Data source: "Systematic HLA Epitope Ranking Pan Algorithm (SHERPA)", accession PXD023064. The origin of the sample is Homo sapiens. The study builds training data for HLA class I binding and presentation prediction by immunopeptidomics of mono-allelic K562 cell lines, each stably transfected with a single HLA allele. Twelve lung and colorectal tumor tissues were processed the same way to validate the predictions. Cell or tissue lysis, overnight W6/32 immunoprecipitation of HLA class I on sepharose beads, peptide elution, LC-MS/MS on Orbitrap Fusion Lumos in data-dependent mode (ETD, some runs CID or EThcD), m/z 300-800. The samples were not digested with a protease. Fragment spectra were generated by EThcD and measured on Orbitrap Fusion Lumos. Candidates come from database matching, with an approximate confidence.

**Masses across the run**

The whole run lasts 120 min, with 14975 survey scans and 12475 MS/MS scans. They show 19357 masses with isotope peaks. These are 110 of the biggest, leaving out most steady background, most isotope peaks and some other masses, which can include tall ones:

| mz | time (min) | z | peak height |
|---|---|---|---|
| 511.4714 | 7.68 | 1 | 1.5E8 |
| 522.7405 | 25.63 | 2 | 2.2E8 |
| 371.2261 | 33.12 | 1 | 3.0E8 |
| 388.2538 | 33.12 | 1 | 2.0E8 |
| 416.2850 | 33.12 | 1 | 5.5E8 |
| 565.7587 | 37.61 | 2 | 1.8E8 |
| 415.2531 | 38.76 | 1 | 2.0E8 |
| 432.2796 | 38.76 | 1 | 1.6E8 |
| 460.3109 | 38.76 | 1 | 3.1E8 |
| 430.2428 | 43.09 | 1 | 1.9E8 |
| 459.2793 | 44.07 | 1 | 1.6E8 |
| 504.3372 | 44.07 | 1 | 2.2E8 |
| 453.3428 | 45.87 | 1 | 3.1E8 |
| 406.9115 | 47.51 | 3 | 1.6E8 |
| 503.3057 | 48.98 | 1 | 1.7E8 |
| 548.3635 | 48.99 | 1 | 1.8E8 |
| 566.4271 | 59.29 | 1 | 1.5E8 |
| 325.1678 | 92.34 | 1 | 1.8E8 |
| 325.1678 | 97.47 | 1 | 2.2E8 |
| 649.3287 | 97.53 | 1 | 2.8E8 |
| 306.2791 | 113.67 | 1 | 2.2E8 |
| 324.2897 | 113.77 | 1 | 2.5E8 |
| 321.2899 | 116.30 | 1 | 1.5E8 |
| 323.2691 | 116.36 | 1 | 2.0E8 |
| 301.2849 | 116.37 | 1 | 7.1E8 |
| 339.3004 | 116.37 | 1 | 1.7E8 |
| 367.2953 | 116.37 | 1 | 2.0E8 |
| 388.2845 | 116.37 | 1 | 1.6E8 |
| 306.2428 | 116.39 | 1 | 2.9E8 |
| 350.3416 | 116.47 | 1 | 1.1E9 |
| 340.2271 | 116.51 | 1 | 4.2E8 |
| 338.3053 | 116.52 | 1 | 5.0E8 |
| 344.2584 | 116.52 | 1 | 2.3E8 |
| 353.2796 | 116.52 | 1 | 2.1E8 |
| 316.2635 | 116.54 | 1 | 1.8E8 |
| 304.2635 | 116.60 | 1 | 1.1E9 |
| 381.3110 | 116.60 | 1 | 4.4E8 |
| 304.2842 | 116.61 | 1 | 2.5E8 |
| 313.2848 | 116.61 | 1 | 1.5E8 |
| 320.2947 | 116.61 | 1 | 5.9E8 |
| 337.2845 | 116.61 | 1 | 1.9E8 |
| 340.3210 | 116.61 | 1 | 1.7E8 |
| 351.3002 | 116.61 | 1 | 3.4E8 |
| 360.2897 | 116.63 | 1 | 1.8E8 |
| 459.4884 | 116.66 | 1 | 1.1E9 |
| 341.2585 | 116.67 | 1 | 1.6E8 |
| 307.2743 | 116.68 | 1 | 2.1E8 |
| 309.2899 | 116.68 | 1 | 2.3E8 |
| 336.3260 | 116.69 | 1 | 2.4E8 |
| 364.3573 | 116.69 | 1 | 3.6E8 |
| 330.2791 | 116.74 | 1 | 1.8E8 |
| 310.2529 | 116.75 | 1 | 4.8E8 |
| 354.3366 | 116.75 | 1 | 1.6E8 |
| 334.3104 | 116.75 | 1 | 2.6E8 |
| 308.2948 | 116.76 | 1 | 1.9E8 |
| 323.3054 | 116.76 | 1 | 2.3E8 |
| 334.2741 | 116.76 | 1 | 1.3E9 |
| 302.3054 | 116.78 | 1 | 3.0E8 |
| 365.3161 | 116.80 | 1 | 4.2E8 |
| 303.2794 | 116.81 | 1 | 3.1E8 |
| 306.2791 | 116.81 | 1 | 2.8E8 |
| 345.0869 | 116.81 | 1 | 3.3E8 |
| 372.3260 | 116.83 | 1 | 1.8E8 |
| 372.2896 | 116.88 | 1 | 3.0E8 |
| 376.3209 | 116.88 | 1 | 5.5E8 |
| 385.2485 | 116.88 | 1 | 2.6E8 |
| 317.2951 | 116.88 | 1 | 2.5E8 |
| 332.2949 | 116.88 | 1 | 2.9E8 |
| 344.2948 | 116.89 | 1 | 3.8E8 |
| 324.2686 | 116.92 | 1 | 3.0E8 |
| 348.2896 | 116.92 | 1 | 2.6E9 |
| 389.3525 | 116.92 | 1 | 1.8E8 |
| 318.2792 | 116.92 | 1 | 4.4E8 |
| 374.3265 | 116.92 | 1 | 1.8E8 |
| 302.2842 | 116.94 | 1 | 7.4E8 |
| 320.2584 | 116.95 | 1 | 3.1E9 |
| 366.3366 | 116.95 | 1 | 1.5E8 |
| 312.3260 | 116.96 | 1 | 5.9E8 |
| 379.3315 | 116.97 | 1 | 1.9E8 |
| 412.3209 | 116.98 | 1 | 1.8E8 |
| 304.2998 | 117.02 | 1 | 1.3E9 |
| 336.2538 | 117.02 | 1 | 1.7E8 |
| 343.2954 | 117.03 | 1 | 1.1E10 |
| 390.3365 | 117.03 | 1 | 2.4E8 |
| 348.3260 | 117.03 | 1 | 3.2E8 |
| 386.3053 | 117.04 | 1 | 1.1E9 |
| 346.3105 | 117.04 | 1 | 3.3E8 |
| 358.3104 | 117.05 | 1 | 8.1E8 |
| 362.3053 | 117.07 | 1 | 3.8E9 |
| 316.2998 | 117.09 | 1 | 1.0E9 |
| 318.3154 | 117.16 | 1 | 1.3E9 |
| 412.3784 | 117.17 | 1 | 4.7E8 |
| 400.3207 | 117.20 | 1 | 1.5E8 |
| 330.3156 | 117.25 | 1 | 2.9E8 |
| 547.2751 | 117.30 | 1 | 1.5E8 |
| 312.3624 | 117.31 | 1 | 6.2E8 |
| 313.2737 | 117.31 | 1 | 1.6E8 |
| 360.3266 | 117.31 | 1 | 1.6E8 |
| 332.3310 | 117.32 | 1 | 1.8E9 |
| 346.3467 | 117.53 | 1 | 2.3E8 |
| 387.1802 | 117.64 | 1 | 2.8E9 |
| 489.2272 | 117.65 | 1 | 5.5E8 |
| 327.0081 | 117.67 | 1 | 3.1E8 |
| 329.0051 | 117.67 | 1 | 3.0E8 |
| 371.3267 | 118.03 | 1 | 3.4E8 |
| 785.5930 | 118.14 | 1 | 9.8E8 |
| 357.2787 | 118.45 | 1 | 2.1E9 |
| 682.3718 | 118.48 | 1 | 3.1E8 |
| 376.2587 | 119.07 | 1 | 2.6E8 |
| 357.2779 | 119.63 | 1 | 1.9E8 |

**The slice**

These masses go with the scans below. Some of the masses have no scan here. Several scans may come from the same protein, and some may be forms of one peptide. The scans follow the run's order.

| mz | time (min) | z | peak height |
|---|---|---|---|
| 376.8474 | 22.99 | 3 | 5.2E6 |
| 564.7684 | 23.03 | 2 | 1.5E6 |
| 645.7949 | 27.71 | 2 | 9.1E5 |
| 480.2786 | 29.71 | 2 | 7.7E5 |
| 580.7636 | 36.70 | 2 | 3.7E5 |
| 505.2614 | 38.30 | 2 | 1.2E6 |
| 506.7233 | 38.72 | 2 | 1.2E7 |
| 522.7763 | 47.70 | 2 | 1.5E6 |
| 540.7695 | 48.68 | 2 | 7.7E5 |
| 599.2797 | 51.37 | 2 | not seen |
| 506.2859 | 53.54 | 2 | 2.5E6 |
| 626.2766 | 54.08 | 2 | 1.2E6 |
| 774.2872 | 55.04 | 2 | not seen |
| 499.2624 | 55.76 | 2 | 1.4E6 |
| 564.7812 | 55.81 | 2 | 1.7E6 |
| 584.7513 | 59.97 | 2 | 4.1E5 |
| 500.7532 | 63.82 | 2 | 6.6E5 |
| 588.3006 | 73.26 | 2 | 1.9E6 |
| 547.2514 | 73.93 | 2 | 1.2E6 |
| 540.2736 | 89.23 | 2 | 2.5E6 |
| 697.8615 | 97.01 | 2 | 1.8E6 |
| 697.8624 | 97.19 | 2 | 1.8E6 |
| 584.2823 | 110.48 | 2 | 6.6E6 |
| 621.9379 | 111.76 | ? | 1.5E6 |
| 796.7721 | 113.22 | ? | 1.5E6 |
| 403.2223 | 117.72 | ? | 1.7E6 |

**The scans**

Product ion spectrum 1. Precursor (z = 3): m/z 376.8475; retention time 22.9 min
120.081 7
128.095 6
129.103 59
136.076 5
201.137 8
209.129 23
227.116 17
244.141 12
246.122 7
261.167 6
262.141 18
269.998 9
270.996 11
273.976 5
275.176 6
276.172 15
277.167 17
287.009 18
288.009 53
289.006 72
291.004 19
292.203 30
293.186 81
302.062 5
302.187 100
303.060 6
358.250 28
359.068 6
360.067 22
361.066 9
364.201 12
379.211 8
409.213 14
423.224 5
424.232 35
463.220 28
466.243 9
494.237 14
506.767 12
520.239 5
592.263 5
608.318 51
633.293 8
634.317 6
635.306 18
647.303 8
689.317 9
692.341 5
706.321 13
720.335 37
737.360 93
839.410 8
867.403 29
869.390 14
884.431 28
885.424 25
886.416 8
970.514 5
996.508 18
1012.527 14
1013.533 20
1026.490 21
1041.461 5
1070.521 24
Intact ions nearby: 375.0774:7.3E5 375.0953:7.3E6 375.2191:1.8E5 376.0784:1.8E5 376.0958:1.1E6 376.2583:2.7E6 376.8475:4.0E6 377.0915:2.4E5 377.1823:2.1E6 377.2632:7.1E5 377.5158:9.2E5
Suggested sequence: SRYSPEFKD
How sure: 0.99
Protein: Small ribosomal subunit protein uS7m (MRPS7, Q9Y2R9)
Ions assigned:
  737.360 c6+
  608.318 c5+
  720.335 b6+
  424.232 c3+
  867.403 b7+
  884.431 c7+
  1026.490 z8+H+
  262.141 y2+
  635.306 y5+
  227.116 b2-NH3+
  494.237 b4+
  869.390 z7+
  1012.527 c8+
  409.213 y3+
  706.321 z6+
  244.141 b2+
  506.767 c8++
  466.243 a4+
  379.211 a3+
  839.410 a7+
  120.081 immonium F
  246.122 z2+
  261.167 c2+
  423.224 c3-H+
  520.239 y4-H2O+
  692.341 a6+
  136.076 immonium Y

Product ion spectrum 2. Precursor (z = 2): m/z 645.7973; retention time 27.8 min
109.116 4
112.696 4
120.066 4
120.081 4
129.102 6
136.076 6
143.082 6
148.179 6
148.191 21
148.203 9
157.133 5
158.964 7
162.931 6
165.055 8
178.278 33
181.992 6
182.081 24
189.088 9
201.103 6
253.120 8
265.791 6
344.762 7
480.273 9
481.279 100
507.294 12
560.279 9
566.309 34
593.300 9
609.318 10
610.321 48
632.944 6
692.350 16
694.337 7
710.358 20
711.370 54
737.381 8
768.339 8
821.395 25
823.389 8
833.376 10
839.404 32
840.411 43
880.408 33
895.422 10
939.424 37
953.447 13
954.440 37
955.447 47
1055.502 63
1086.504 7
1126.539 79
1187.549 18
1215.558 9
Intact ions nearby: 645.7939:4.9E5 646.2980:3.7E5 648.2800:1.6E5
Suggested sequence: STFKETENTAY
How sure: 0.99
Protein: WD repeat-containing protein 44 (WDR44, Q5JSH3)
Ions assigned:
  481.279 c4+
  1126.539 c10+
  1055.502 c9+
  711.370 c6+
  610.321 c5+
  955.447 y8+
  840.411 c7+
  939.424 z8+
  954.440 c8+
  839.404 c7-H+
  182.081 y1+
  710.358 c6-H+
  1187.549 z10+
  953.447 c8-H+
  609.318 c5-H+
  189.088 b2+
  480.273 c4-H+
  593.300 b5+
  823.389 b7+
  253.120 y2+
  1086.504 z9+
  694.337 b6+
  136.076 immonium Y
  120.081 immonium F

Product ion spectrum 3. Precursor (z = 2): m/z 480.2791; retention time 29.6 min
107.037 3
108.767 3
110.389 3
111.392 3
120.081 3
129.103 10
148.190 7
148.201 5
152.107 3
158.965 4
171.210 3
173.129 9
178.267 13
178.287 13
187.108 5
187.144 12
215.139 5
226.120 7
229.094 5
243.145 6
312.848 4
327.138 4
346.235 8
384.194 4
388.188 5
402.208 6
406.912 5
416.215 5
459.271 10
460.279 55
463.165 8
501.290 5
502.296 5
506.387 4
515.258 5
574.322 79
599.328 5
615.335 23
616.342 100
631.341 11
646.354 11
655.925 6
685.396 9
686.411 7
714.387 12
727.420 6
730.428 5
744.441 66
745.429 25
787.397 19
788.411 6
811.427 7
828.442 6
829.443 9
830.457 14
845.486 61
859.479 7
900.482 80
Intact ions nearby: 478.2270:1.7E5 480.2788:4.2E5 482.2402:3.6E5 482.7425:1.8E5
Suggested sequence: LTVGNNKTL
How sure: 0.98
Protein: Keratin, type I cytoskeletal 9 (KRT9, P35527) (or a close relative)
Ions assigned:
  616.342 c6+
  574.322 z5+H+
  744.441 c7+
  845.486 c8+
  460.279 z4+H+
  745.429 y7+
  615.335 c6-H+
  830.457 z8+
  187.144 a2+
  631.341 z6+H+
  646.354 y6+
  459.271 z4+
  829.443 y8-NH3+
  346.235 z3+H+
  811.427 b8-NH3+
  828.442 b8+
  243.145 int NK
  727.420 b7+
  502.296 c5+
  501.290 c5-H+
  215.139 b2+
  229.094 int NN

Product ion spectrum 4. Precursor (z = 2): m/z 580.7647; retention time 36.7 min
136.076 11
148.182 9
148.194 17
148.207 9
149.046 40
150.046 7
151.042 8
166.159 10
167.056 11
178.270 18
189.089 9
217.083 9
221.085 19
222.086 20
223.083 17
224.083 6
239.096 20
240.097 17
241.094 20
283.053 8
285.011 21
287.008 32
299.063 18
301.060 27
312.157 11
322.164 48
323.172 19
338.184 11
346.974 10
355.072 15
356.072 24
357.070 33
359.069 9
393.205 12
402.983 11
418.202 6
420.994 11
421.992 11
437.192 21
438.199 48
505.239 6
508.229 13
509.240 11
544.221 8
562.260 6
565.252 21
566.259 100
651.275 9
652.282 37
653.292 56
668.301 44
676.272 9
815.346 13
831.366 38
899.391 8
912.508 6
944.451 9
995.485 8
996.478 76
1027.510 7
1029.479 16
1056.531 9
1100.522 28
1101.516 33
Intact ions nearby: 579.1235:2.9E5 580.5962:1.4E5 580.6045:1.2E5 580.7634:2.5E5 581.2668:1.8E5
Suggested sequence: DTIYSGADRY
How sure: 0.99
Protein: B9 domain-containing protein 2 (B9D2, Q9BPU9)
Ions assigned:
  566.259 z5+H+
  996.478 c9+
  653.292 z6+H+
  322.164 z2+
  438.199 z3+H+
  668.301 y6+
  831.366 y7+
  652.282 z6+
  437.192 z3+
  565.252 z5+
  323.172 z2+H+
  1029.479 z9+
  815.346 z7+
  508.229 z4+
  136.076 immonium Y
  338.184 y2+
  509.240 z4+H+
  312.157 b3-H2O+
  651.275 y6-NH3+
  217.083 b2+
  189.089 a2+
  944.451 y8+

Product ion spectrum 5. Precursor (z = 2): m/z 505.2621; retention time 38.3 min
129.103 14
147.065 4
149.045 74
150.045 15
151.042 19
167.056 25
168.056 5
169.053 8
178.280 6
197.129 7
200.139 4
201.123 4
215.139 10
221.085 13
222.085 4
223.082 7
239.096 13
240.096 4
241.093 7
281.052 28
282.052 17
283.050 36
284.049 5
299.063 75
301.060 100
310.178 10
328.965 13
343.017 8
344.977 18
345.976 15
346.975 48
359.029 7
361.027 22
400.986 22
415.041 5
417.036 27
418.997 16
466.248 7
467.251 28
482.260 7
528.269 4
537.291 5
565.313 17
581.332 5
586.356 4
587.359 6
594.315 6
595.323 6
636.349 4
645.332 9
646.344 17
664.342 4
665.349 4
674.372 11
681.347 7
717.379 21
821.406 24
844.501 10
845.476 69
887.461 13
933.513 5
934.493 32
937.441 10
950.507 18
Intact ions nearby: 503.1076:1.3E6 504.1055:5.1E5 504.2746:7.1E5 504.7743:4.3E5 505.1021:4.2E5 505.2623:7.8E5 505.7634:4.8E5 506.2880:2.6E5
Suggested sequence: ELADVTAKY
How sure: 0.99
Protein: Nuclear receptor subfamily 6 group A member 1 (NR6A1, Q15406)
Ions assigned:
  845.476 c8+
  467.251 z4+H+
  717.379 c7+
  646.344 c6+
  565.313 z5+
  215.139 a2+
  310.178 y2+
  645.332 c6-H+
  482.260 y4+
  681.347 z6+H+
  466.248 z4+
  581.332 y5+
  528.269 b5+

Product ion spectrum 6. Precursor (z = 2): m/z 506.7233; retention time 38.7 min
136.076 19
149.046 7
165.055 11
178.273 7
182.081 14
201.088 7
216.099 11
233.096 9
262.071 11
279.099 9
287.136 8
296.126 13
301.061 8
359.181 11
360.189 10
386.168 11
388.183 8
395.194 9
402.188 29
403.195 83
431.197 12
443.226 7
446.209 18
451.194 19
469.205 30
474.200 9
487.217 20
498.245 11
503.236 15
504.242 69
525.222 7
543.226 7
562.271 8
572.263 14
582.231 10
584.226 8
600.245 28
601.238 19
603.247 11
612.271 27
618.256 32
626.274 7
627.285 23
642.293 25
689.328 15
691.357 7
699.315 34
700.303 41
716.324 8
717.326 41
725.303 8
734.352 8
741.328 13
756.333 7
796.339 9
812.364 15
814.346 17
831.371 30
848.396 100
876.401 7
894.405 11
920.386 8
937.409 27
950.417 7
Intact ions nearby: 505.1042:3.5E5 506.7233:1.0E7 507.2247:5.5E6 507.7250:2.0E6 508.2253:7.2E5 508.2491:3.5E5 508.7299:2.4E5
Suggested sequence: EAANTMVNY
How sure: 0.99
Protein: Polypyrimidine tract-binding protein 1 (PTBP1, P26599)
Ions assigned:
  848.396 c8+
  403.195 c4+
  504.242 c5+
  717.326 b7+
  700.303 b7-NH3+
  699.315 b7-H2O+
  618.256 b6+
  831.371 b8+
  469.205 b5-H2O+
  402.188 c4-H+
  600.245 b6-H2O+
  612.271 z5+H+
  627.285 y5+
  487.217 b5+
  136.076 immonium Y
  446.209 int NTMV
  814.346 b8-NH3+
  689.328 a7+
  812.364 y7+
  503.236 c5-H+
  182.081 y1+
  296.126 y2+
  741.328 y6+
  216.099 int NT
  386.168 b4+
  279.099 y2-NH3+
  395.194 y3+
  796.339 z7+
  233.096 int TM
  287.136 int ANT
  734.352 c7+
  725.303 z6+
  201.088 b2+

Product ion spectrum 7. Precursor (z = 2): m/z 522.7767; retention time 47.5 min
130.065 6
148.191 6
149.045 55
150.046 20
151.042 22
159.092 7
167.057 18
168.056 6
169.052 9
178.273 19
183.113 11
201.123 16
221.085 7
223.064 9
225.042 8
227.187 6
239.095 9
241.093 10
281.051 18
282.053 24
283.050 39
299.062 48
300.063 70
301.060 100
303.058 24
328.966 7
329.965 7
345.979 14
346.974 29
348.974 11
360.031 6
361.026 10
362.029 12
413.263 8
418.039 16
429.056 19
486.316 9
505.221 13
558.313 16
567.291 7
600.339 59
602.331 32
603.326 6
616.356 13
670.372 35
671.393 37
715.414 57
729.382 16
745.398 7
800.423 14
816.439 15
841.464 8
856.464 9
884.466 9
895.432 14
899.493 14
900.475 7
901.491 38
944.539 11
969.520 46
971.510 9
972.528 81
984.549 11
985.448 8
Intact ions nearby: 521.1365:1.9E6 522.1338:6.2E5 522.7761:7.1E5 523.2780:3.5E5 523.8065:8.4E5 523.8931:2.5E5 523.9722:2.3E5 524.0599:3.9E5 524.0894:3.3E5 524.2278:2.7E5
Suggested sequence: EVAERIWAA
How sure: 0.99
Protein: Arf-GAP with Rho-GAP domain, ANK repeat and PH domain-containing protein 1 (ARAP1, Q96P48)
Ions assigned:
  972.528 c8+
  600.339 z5+
  715.414 c6+
  901.491 c7+
  602.331 c5+
  201.123 a2+
  729.382 z6+
  816.439 y7+
  800.423 z7+
  899.493 z8+
  616.356 y5+
  884.466 b7+
  856.464 a7+
  567.291 b5-H2O+
  745.398 y6+
  159.092 immonium W

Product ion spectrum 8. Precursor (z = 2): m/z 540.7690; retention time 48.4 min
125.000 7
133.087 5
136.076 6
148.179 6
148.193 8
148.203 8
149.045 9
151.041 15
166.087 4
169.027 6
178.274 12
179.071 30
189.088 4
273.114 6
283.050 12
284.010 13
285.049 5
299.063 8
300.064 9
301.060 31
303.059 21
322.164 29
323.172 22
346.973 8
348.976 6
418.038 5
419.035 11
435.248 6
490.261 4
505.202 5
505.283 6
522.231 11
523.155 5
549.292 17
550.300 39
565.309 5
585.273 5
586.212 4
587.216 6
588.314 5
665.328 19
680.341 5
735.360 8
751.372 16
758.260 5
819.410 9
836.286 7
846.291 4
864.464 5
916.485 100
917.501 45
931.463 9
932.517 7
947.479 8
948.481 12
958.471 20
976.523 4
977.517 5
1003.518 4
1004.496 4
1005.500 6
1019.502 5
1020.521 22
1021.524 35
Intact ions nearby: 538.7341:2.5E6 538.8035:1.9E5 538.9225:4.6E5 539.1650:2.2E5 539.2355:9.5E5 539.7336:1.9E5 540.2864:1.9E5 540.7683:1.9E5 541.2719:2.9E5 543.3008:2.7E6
Suggested sequence: DTIADNIRY
How sure: 0.99
Protein: ATP-binding cassette sub-family B member 6 (ABCB6, Q9NP58)
Ions assigned:
  916.485 c8+
  550.300 z4+H+
  322.164 z2+
  323.172 z2+H+
  665.328 z5+H+
  549.292 z4+
  751.372 y6+
  948.481 y8-NH3+
  947.479 y8-H2O+
  735.360 z6+
  435.248 z3+
  136.076 immonium Y
  680.341 y5+
  864.464 y7+
  565.309 y4+
  189.088 a2+

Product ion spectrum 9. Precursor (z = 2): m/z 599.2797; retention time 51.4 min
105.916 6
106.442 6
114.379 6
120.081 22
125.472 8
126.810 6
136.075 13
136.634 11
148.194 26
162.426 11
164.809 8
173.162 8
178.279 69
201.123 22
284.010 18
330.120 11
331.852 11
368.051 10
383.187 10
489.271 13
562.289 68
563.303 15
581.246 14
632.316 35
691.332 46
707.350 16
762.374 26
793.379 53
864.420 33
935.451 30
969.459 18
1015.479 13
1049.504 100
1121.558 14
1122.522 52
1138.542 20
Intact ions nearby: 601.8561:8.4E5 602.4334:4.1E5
Suggested sequence: EVFDERAANF
How sure: 0.99
Protein: Vinculin (VCL, P18206)
Ions assigned:
  1049.504 c9+
  562.289 z5+
  793.379 c6+
  691.332 z6+
  864.420 c7+
  935.451 c8+
  120.081 immonium F
  201.123 a2+
  969.459 y8+
  707.350 y6+

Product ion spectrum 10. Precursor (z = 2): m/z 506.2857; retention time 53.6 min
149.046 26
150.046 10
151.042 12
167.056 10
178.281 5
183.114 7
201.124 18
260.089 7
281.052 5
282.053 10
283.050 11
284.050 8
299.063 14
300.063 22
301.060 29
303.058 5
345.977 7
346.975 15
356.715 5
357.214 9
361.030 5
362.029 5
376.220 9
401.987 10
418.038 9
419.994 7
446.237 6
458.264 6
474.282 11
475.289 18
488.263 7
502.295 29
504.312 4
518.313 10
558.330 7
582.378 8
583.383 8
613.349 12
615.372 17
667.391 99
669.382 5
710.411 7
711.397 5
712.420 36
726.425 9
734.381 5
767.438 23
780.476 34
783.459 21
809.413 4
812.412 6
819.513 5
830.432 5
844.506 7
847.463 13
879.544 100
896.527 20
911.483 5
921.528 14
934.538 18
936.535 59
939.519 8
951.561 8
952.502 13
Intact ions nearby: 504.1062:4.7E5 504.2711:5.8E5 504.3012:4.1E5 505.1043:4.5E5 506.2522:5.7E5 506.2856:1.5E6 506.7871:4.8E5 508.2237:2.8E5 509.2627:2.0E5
Suggested sequence: EVAPPRLVM
How sure: 0.99
Protein: Non-receptor tyrosine-protein kinase TYK2 (TYK2, P29597)
Ions assigned:
  879.544 c8+
  667.391 c6+
  712.420 y6+
  780.476 c7+
  502.295 z4+
  767.438 z7+
  783.459 y7+
  201.124 a2+
  615.372 y5+
  518.313 y4+
  844.506 b8-H2O+
  356.715 y6++

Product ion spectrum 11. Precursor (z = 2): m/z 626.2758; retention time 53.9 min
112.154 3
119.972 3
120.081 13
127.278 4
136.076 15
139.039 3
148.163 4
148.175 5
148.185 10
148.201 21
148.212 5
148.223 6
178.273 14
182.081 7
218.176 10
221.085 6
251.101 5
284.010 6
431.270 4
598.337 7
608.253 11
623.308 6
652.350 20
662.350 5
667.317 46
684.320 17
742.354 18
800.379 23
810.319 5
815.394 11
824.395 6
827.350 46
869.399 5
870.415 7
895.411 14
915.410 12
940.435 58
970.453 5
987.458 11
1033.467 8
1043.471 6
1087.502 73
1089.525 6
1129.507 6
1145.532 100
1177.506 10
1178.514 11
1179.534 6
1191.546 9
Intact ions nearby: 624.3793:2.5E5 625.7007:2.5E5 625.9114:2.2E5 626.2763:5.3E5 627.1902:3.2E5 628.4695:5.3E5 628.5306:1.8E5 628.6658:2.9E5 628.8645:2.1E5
Suggested sequence: GTYDGRC[Carbamidomethyl]IFY
How sure: 0.99
Protein: WD repeat-containing protein 44 (WDR44, Q5JSH3)
Ions assigned:
  1087.502 c9+
  940.435 c8+
  827.350 c7+
  667.317 c6+
  800.379 z6+H+
  742.354 z5+
  136.076 immonium Y
  120.081 immonium F
  915.410 z7+H+
  1178.514 z9+
  815.394 y6+
  1177.506 y9-NH3+
  182.081 y1+
  810.319 b7+

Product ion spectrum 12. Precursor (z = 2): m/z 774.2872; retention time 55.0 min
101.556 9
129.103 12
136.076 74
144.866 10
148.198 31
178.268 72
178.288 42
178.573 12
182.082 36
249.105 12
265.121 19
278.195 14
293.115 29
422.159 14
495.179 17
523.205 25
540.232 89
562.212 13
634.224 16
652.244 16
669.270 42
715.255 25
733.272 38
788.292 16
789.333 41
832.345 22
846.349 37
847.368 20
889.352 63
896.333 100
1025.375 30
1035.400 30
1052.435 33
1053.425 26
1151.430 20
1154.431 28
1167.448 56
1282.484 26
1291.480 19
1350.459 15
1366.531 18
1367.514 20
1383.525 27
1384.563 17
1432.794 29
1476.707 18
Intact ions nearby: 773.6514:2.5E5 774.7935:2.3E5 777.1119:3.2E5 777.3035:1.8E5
Suggested sequence: ETYEEYGYDDTY
How sure: 0.99
Protein: KH domain-containing, RNA-binding, signal transduction-associated protein 1 (KHDRBS1, Q07666)
Ions assigned:
  896.333 y7+
  540.232 c4+
  136.076 immonium Y
  889.352 c7+
  1167.448 c9+
  669.270 c5+
  733.272 y6+
  182.082 y1+
  1052.435 c8+
  1035.400 b8+
  1025.375 y8+
  293.115 int YE
  1154.431 y9+
  1383.525 c11+
  1282.484 c10+
  523.205 b4+
  715.255 y6-H2O+
  832.345 c6+
  265.121 y2-H2O+
  495.179 y4-H2O+
  652.244 b5+
  634.224 b5-H2O+
  422.159 int YEE

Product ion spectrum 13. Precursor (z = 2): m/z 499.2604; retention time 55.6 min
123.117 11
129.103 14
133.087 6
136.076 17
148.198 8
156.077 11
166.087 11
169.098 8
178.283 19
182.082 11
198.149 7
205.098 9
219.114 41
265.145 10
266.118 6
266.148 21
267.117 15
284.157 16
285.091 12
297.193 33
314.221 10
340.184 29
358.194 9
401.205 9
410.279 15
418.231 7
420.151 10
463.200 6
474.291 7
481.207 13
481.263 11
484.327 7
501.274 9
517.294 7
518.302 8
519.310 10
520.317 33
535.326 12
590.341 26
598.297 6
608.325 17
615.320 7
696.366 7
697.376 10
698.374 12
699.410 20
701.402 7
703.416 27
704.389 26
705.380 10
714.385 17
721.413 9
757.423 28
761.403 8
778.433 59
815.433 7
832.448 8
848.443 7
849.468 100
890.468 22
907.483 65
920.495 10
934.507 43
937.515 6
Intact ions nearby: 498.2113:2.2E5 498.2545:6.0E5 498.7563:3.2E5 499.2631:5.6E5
Suggested sequence: YMPAKIGAF
How sure: 0.99
Protein: Serine palmitoyltransferase 2 (SPTLC2, O15270)
Ions assigned:
  849.468 c8+
  778.433 c7+
  219.114 y2-H2O+
  297.193 int PAK
  520.317 z5+H+
  703.416 y7+
  590.341 z6+
  704.389 b6+
  608.325 c5+
  136.076 immonium Y
  410.279 int PAKI
  267.117 a2+
  535.326 y5+
  166.087 y1+
  519.310 z5+
  721.413 c6+
  832.448 b8+
  518.302 y5-NH3+
  761.403 b7+
  463.200 b4+

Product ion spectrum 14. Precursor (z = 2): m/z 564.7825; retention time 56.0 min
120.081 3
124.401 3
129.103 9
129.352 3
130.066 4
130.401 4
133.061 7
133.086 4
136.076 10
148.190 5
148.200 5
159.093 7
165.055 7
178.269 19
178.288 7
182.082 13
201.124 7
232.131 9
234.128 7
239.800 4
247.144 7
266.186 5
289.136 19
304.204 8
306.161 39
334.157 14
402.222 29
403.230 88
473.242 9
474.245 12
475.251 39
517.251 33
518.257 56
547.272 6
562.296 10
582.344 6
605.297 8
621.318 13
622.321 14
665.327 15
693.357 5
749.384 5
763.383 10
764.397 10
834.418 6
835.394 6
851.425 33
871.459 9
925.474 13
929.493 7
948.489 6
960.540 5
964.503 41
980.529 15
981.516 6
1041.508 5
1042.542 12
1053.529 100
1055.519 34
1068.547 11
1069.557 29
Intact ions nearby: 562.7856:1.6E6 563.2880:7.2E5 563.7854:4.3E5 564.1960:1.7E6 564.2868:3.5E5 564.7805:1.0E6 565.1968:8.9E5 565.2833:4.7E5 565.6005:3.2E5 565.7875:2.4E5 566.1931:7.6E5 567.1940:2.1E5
Suggested sequence: EQKDFVSLY
How sure: 0.99
Protein: Serine palmitoyltransferase 2 (SPTLC2, O15270)
Ions assigned:
  403.230 c3+
  518.257 c4+
  964.503 c8+
  517.251 c4-H+
  851.425 c7+
  402.222 c3-H+
  665.327 c5+
  182.082 y1+
  474.245 b8++
  136.076 immonium Y
  764.397 c6+
  763.383 c6-H+
  871.459 y7+
  981.516 y8-H2O+
  120.081 immonium F

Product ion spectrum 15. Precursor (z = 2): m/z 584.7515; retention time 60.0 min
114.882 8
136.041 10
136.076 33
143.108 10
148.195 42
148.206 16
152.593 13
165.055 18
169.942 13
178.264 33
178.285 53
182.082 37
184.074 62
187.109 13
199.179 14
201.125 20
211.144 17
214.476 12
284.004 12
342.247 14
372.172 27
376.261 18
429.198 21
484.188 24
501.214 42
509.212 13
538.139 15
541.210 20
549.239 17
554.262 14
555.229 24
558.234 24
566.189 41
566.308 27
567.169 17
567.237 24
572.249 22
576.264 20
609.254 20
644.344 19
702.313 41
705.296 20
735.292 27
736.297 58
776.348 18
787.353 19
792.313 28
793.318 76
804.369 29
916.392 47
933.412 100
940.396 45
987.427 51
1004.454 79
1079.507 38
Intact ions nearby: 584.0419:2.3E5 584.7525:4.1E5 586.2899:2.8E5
Suggested sequence: EVFGPPC[Carbamidomethyl]EAY
How sure: 0.99
Protein: KH domain-containing, RNA-binding, signal transduction-associated protein 1 (KHDRBS1, Q07666)
Ions assigned:
  933.412 c8+
  1004.454 c9+
  793.318 y7+
  736.297 y6+
  987.427 b9+
  916.392 b8+
  940.396 y8+
  182.082 y1+
  136.076 immonium Y
  804.369 c7+
  484.188 int PPC[Carbamidomethyl]E
  201.125 a2+
  644.344 c6+
  787.353 b7+

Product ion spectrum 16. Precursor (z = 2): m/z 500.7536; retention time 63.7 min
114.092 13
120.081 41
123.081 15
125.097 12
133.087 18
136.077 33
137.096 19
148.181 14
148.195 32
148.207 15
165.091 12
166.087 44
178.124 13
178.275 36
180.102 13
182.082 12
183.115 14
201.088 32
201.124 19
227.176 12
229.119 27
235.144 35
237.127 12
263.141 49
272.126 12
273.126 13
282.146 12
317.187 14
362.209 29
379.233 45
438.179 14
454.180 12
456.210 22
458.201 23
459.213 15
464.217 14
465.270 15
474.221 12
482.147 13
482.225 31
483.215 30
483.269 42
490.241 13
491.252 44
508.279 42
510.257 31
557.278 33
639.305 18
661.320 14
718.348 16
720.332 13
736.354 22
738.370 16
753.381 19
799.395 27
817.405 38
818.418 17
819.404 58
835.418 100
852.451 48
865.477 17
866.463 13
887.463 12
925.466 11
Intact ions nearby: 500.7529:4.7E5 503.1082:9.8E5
Suggested sequence: YVVESTGVF
How sure: 0.99
Protein: Glyceraldehyde-3-phosphate dehydrogenase (GAPDH, P04406)
Ions assigned:
  835.418 b8+
  263.141 b2+
  852.451 c8+
  379.233 c3+
  491.252 b4+
  166.087 y1+
  508.279 c4+
  120.081 immonium F
  817.405 b8-H2O+
  235.144 a2+
  136.077 immonium Y
  510.257 y5+
  362.209 b3+
  229.119 int VE
  736.354 b7+
  201.124 int VE-CO
  753.381 c7+
  639.305 y6+
  718.348 b7-H2O+
  738.370 y7+
  661.320 b6-H2O+

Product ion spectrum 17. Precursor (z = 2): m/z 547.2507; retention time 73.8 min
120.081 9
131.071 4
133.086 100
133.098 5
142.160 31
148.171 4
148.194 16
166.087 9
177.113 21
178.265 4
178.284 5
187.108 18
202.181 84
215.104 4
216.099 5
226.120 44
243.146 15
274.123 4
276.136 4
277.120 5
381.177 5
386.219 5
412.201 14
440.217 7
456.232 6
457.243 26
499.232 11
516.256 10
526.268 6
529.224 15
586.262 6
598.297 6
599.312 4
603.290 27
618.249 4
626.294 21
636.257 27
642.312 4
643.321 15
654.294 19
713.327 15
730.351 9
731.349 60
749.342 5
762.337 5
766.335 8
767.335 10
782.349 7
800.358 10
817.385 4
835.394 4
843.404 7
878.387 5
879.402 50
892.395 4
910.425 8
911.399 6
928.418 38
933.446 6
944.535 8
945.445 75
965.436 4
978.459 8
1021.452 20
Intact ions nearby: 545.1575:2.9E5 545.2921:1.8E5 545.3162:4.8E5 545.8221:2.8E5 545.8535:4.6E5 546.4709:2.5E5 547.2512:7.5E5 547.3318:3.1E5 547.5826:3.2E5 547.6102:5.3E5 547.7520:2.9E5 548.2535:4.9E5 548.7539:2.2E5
Suggested sequence: DVPQWSSQF
How sure: 0.99
Protein: Abasic site processing protein HMCES (HMCES, Q96FZ2)
Ions assigned:
  945.445 c8+
  879.402 y7+
  928.418 b8+
  457.243 c4+
  626.294 b5+
  654.294 y5+
  187.108 a2+
  713.327 b6+
  643.321 c5+
  412.201 int PQW
  499.232 int PQWS
  800.358 b7+
  767.335 z6+H+
  730.351 c6+
  166.087 y1+
  120.081 immonium F
  766.335 z6+
  782.349 y6+
  440.217 b4+
  456.232 c4-H+
  911.399 b8-NH3+
  586.262 int PQWSS
  598.297 a5+
  277.120 y2-NH3+
  381.177 y3+
  215.104 b2+
  642.312 c5-H+
  817.385 c7+
  276.136 y2-H2O+

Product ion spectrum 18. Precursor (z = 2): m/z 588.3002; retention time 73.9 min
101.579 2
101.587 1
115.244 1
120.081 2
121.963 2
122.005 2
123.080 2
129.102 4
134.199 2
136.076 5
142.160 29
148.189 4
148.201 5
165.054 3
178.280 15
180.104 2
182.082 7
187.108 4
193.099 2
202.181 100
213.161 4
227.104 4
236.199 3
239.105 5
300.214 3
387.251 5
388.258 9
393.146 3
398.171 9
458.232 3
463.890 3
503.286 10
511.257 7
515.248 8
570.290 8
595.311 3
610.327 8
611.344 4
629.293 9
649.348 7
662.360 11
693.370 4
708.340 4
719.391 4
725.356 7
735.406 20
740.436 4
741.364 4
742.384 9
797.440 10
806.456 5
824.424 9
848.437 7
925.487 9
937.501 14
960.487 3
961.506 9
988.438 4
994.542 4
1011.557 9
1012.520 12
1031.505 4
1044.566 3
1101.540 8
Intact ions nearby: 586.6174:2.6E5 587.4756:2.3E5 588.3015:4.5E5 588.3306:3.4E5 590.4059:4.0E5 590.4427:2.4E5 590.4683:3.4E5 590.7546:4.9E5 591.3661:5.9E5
Suggested sequence: DVPEGNIVIGY
How sure: 0.99
Protein: Fibronectin type III domain-containing protein 4 (FNDC4, Q9H6D8)
Ions assigned:
  735.406 y7+
  937.501 b9+
  662.360 z6+
  1011.557 c10+
  629.293 c6+
  824.424 b8+
  742.384 c7+
  961.506 y9+
  398.171 int PEGN
  610.327 int PEGNIV
  515.248 c5+
  848.437 z8+
  182.082 y1+
  511.257 int PEGNI
  725.356 b7+
  239.105 y2+
  136.076 immonium Y
  187.108 a2+
  719.391 z7+
  708.340 b7-NH3+
  994.542 b10+
  1044.566 z10+
  458.232 c4+

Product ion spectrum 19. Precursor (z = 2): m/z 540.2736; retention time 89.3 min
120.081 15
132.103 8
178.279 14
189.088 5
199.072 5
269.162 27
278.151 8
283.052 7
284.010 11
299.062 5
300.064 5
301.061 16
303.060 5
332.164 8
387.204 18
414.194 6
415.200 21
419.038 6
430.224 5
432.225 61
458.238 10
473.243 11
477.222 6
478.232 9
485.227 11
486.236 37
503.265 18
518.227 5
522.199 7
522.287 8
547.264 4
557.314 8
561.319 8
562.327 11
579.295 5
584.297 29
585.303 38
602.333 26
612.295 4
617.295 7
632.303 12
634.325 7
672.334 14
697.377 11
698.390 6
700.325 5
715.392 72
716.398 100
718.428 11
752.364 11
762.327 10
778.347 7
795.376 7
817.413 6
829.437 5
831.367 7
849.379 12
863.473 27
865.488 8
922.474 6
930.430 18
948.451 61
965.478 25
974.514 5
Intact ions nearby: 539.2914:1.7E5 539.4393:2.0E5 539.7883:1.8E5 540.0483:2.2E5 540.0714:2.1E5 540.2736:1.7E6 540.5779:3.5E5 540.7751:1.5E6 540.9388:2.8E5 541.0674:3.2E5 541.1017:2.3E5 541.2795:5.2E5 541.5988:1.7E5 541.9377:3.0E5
Suggested sequence: DTFPGPYAVL
How sure: 0.99
Protein: H2.0-like homeobox protein (HLX, Q14774)
Ions assigned:
  716.398 y7+
  948.451 b9+
  585.303 int PGPYAV
  486.236 int PGPYA
  863.473 y8+
  965.478 c9+
  415.200 int PGPY
  930.430 b9-H2O+
  120.081 immonium F
  849.379 b8+
  632.303 c6+
  562.327 y5+
  478.232 c4+
  132.103 y1+
  332.164 int PYA
  778.347 b7+
  831.367 b8-H2O+
  795.376 c7+
  477.222 c4-H+
  189.088 a2+
  518.227 b5+
  199.072 b2-H2O+

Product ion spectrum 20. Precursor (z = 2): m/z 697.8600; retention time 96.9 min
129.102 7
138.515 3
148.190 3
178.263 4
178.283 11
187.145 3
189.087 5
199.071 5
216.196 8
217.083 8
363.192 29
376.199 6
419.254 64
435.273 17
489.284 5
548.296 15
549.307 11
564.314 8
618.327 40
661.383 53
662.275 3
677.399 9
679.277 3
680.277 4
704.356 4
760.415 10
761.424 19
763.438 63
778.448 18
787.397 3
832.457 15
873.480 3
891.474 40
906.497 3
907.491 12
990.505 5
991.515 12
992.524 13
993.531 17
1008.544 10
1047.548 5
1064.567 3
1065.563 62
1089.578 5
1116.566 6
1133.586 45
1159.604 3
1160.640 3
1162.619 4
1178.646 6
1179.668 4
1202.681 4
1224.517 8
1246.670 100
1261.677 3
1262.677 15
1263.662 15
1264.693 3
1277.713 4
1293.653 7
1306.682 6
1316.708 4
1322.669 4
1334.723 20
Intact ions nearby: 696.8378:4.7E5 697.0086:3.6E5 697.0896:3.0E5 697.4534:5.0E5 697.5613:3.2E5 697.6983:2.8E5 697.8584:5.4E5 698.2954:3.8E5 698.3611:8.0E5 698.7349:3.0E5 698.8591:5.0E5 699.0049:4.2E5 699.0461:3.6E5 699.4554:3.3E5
Suggested sequence: DTIGTETLERLF
How sure: 0.99
Protein: Hemoglobin subunit zeta (HBZ, P02008) (or a close relative)
Ions assigned:
  1246.670 c11+
  419.254 z3+
  763.438 z6+H+
  1065.563 y9+
  661.383 z5+
  1133.586 c10+
  891.474 z7+
  761.424 y6-NH3+
  778.448 y6+
  435.273 y3+
  993.531 z8+H+
  1262.677 y11-NH3+
  548.296 z4+
  992.524 z8+
  907.491 y7+
  991.515 y8-NH3+
  549.307 z4+H+
  1008.544 y8+
  677.399 y5+
  217.083 b2+
  564.314 y4+
  1178.646 y10+
  1116.566 b10+
  1047.548 y9-H2O+
  189.087 a2+
  199.071 b2-H2O+
  1162.619 z10+
  1261.677 y11-H2O+
  1160.640 y10-H2O+

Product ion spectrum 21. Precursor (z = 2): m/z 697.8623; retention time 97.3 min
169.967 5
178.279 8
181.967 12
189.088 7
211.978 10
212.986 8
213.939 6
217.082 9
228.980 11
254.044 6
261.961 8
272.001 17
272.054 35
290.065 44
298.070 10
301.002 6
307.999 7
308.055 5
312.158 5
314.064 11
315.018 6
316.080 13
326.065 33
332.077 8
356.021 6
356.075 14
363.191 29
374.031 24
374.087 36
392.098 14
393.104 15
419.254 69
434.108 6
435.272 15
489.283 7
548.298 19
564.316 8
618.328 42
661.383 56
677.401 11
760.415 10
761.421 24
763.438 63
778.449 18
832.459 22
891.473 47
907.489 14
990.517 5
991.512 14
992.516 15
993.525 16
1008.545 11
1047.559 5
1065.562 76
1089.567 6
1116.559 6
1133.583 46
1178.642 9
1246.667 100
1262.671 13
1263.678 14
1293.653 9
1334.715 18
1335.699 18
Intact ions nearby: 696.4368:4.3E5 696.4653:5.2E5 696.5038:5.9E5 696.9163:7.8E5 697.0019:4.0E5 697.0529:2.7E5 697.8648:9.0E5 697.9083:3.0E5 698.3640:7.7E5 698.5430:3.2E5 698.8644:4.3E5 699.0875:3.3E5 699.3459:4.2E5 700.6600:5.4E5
The same precursor as scan 20 and at about the same time. The peaks in common include scan 20's y8+, y9+, y10+, z3+, z4+, z5+, z7+ and z8+.
Suggested sequence: DTIGTETLERLF
How sure: 0.99
Protein: Hemoglobin subunit zeta (HBZ, P02008) (or a close relative)
Ions assigned:
  1246.667 c11+
  1065.562 y9+
  419.254 z3+
  763.438 z6+H+
  661.383 z5+
  891.473 z7+
  1133.583 c10+
  761.421 y6-NH3+
  548.298 z4+
  778.449 y6+
  993.525 z8+H+
  435.272 y3+
  992.516 z8+
  907.489 y7+
  1263.678 z11+
  991.512 y8-NH3+
  1262.671 y11-NH3+
  677.401 y5+
  1008.545 y8+
  1178.642 y10+
  217.082 b2+
  564.316 y4+
  189.088 a2+
  1116.559 b10+
  1047.559 y9-H2O+
  312.158 b3-H2O+

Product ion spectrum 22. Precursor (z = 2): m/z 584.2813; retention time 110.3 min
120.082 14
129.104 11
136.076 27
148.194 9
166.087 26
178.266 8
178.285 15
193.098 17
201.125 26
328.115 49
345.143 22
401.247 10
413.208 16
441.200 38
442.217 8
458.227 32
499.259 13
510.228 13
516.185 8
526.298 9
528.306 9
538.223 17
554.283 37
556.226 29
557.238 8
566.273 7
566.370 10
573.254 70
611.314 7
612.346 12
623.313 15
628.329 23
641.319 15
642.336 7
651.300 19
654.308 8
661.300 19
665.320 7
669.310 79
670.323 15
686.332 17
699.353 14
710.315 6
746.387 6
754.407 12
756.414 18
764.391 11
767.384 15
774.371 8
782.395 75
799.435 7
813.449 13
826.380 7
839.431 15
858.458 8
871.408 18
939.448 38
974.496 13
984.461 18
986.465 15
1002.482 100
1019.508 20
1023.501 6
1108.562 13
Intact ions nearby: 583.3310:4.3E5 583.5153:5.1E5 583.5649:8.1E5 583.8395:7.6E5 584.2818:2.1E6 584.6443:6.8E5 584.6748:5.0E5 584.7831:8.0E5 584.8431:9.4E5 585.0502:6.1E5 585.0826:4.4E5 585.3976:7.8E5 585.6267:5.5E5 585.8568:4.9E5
Suggested sequence: DLPDDLIGYF
How sure: 0.99
Protein: Sorting nexin-17 (SNX17, Q15036)
Ions assigned:
  1002.482 b9+
  669.310 b6+
  782.395 b7+
  573.254 c5+
  328.115 int PDD
  441.200 b4+
  939.448 y8+
  554.283 int PDDLI
  458.227 c4+
  556.226 b5+
  136.076 immonium Y
  166.087 y1+
  201.125 a2+
  1019.508 c9+
  651.300 b6-H2O+
  686.332 c6+
  413.208 a4+
  641.319 a6+
  120.082 immonium F
  499.259 y4+
  612.346 y5+
  764.391 b7-H2O+
  826.380 z7+

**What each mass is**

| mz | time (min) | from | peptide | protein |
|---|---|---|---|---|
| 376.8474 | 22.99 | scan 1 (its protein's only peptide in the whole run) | SRYSPEFKD | MRPS7 (rests on one peptide) |
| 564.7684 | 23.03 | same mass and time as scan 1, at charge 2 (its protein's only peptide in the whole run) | SRYSPEFKD | MRPS7 (rests on one peptide) |
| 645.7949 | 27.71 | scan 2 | STFKETENTAY | WDR44 |
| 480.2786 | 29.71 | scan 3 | LTVGNNKTL | KRT9 (or a close relative) |
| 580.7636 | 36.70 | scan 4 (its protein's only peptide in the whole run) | DTIYSGADRY | B9D2 (rests on one peptide) |
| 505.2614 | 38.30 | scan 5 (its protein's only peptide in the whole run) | ELADVTAKY | NR6A1 (rests on one peptide) |
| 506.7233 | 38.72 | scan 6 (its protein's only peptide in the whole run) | EAANTMVNY | PTBP1 (rests on one peptide) |
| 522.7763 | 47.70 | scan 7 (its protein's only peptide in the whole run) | EVAERIWAA | ARAP1 (rests on one peptide) |
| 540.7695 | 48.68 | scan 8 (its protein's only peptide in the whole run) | DTIADNIRY | ABCB6 (rests on one peptide) |
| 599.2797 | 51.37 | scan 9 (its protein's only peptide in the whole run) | EVFDERAANF | VCL (rests on one peptide) |
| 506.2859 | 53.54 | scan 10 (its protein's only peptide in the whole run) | EVAPPRLVM | TYK2 (rests on one peptide) |
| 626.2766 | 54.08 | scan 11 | GTYDGRC[Carbamidomethyl]IFY | WDR44 |
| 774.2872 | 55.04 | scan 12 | ETYEEYGYDDTY | KHDRBS1 |
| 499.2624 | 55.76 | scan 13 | YMPAKIGAF | SPTLC2 |
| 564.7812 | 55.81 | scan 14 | EQKDFVSLY | SPTLC2 |
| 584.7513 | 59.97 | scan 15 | EVFGPPC[Carbamidomethyl]EAY | KHDRBS1 |
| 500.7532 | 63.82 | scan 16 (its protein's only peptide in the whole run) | YVVESTGVF | GAPDH (rests on one peptide) |
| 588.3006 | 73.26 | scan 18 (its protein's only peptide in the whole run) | DVPEGNIVIGY | FNDC4 (rests on one peptide) |
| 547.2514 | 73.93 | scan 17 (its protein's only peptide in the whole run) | DVPQWSSQF | HMCES (rests on one peptide) |
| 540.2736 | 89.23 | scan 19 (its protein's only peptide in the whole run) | DTFPGPYAVL | HLX (rests on one peptide) |
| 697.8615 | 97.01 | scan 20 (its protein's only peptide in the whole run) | DTIGTETLERLF | HBZ (or a close relative) (rests on one peptide) |
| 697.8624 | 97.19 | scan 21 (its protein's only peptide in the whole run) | DTIGTETLERLF | HBZ (or a close relative) (rests on one peptide) |
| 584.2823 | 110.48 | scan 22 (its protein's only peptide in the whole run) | DLPDDLIGYF | SNX17 (rests on one peptide) |
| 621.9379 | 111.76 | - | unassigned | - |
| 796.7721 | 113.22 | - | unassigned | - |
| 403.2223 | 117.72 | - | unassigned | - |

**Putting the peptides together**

- Scans 2 and 11: 2 peptides of WD repeat-containing protein 44 (WDR44, Q5JSH3). These scans cover residues 34-44 and 710-719 of its 913 residues.
- Scans 12 and 15: 2 peptides of KH domain-containing, RNA-binding, signal transduction-associated protein 1 (KHDRBS1, Q07666). These scans cover residues 232-241 and 364-375 of its 443 residues.
- Scans 13 and 14: 2 peptides of Serine palmitoyltransferase 2 (SPTLC2, O15270). These scans cover residues 107-115 and 474-482 of its 562 residues.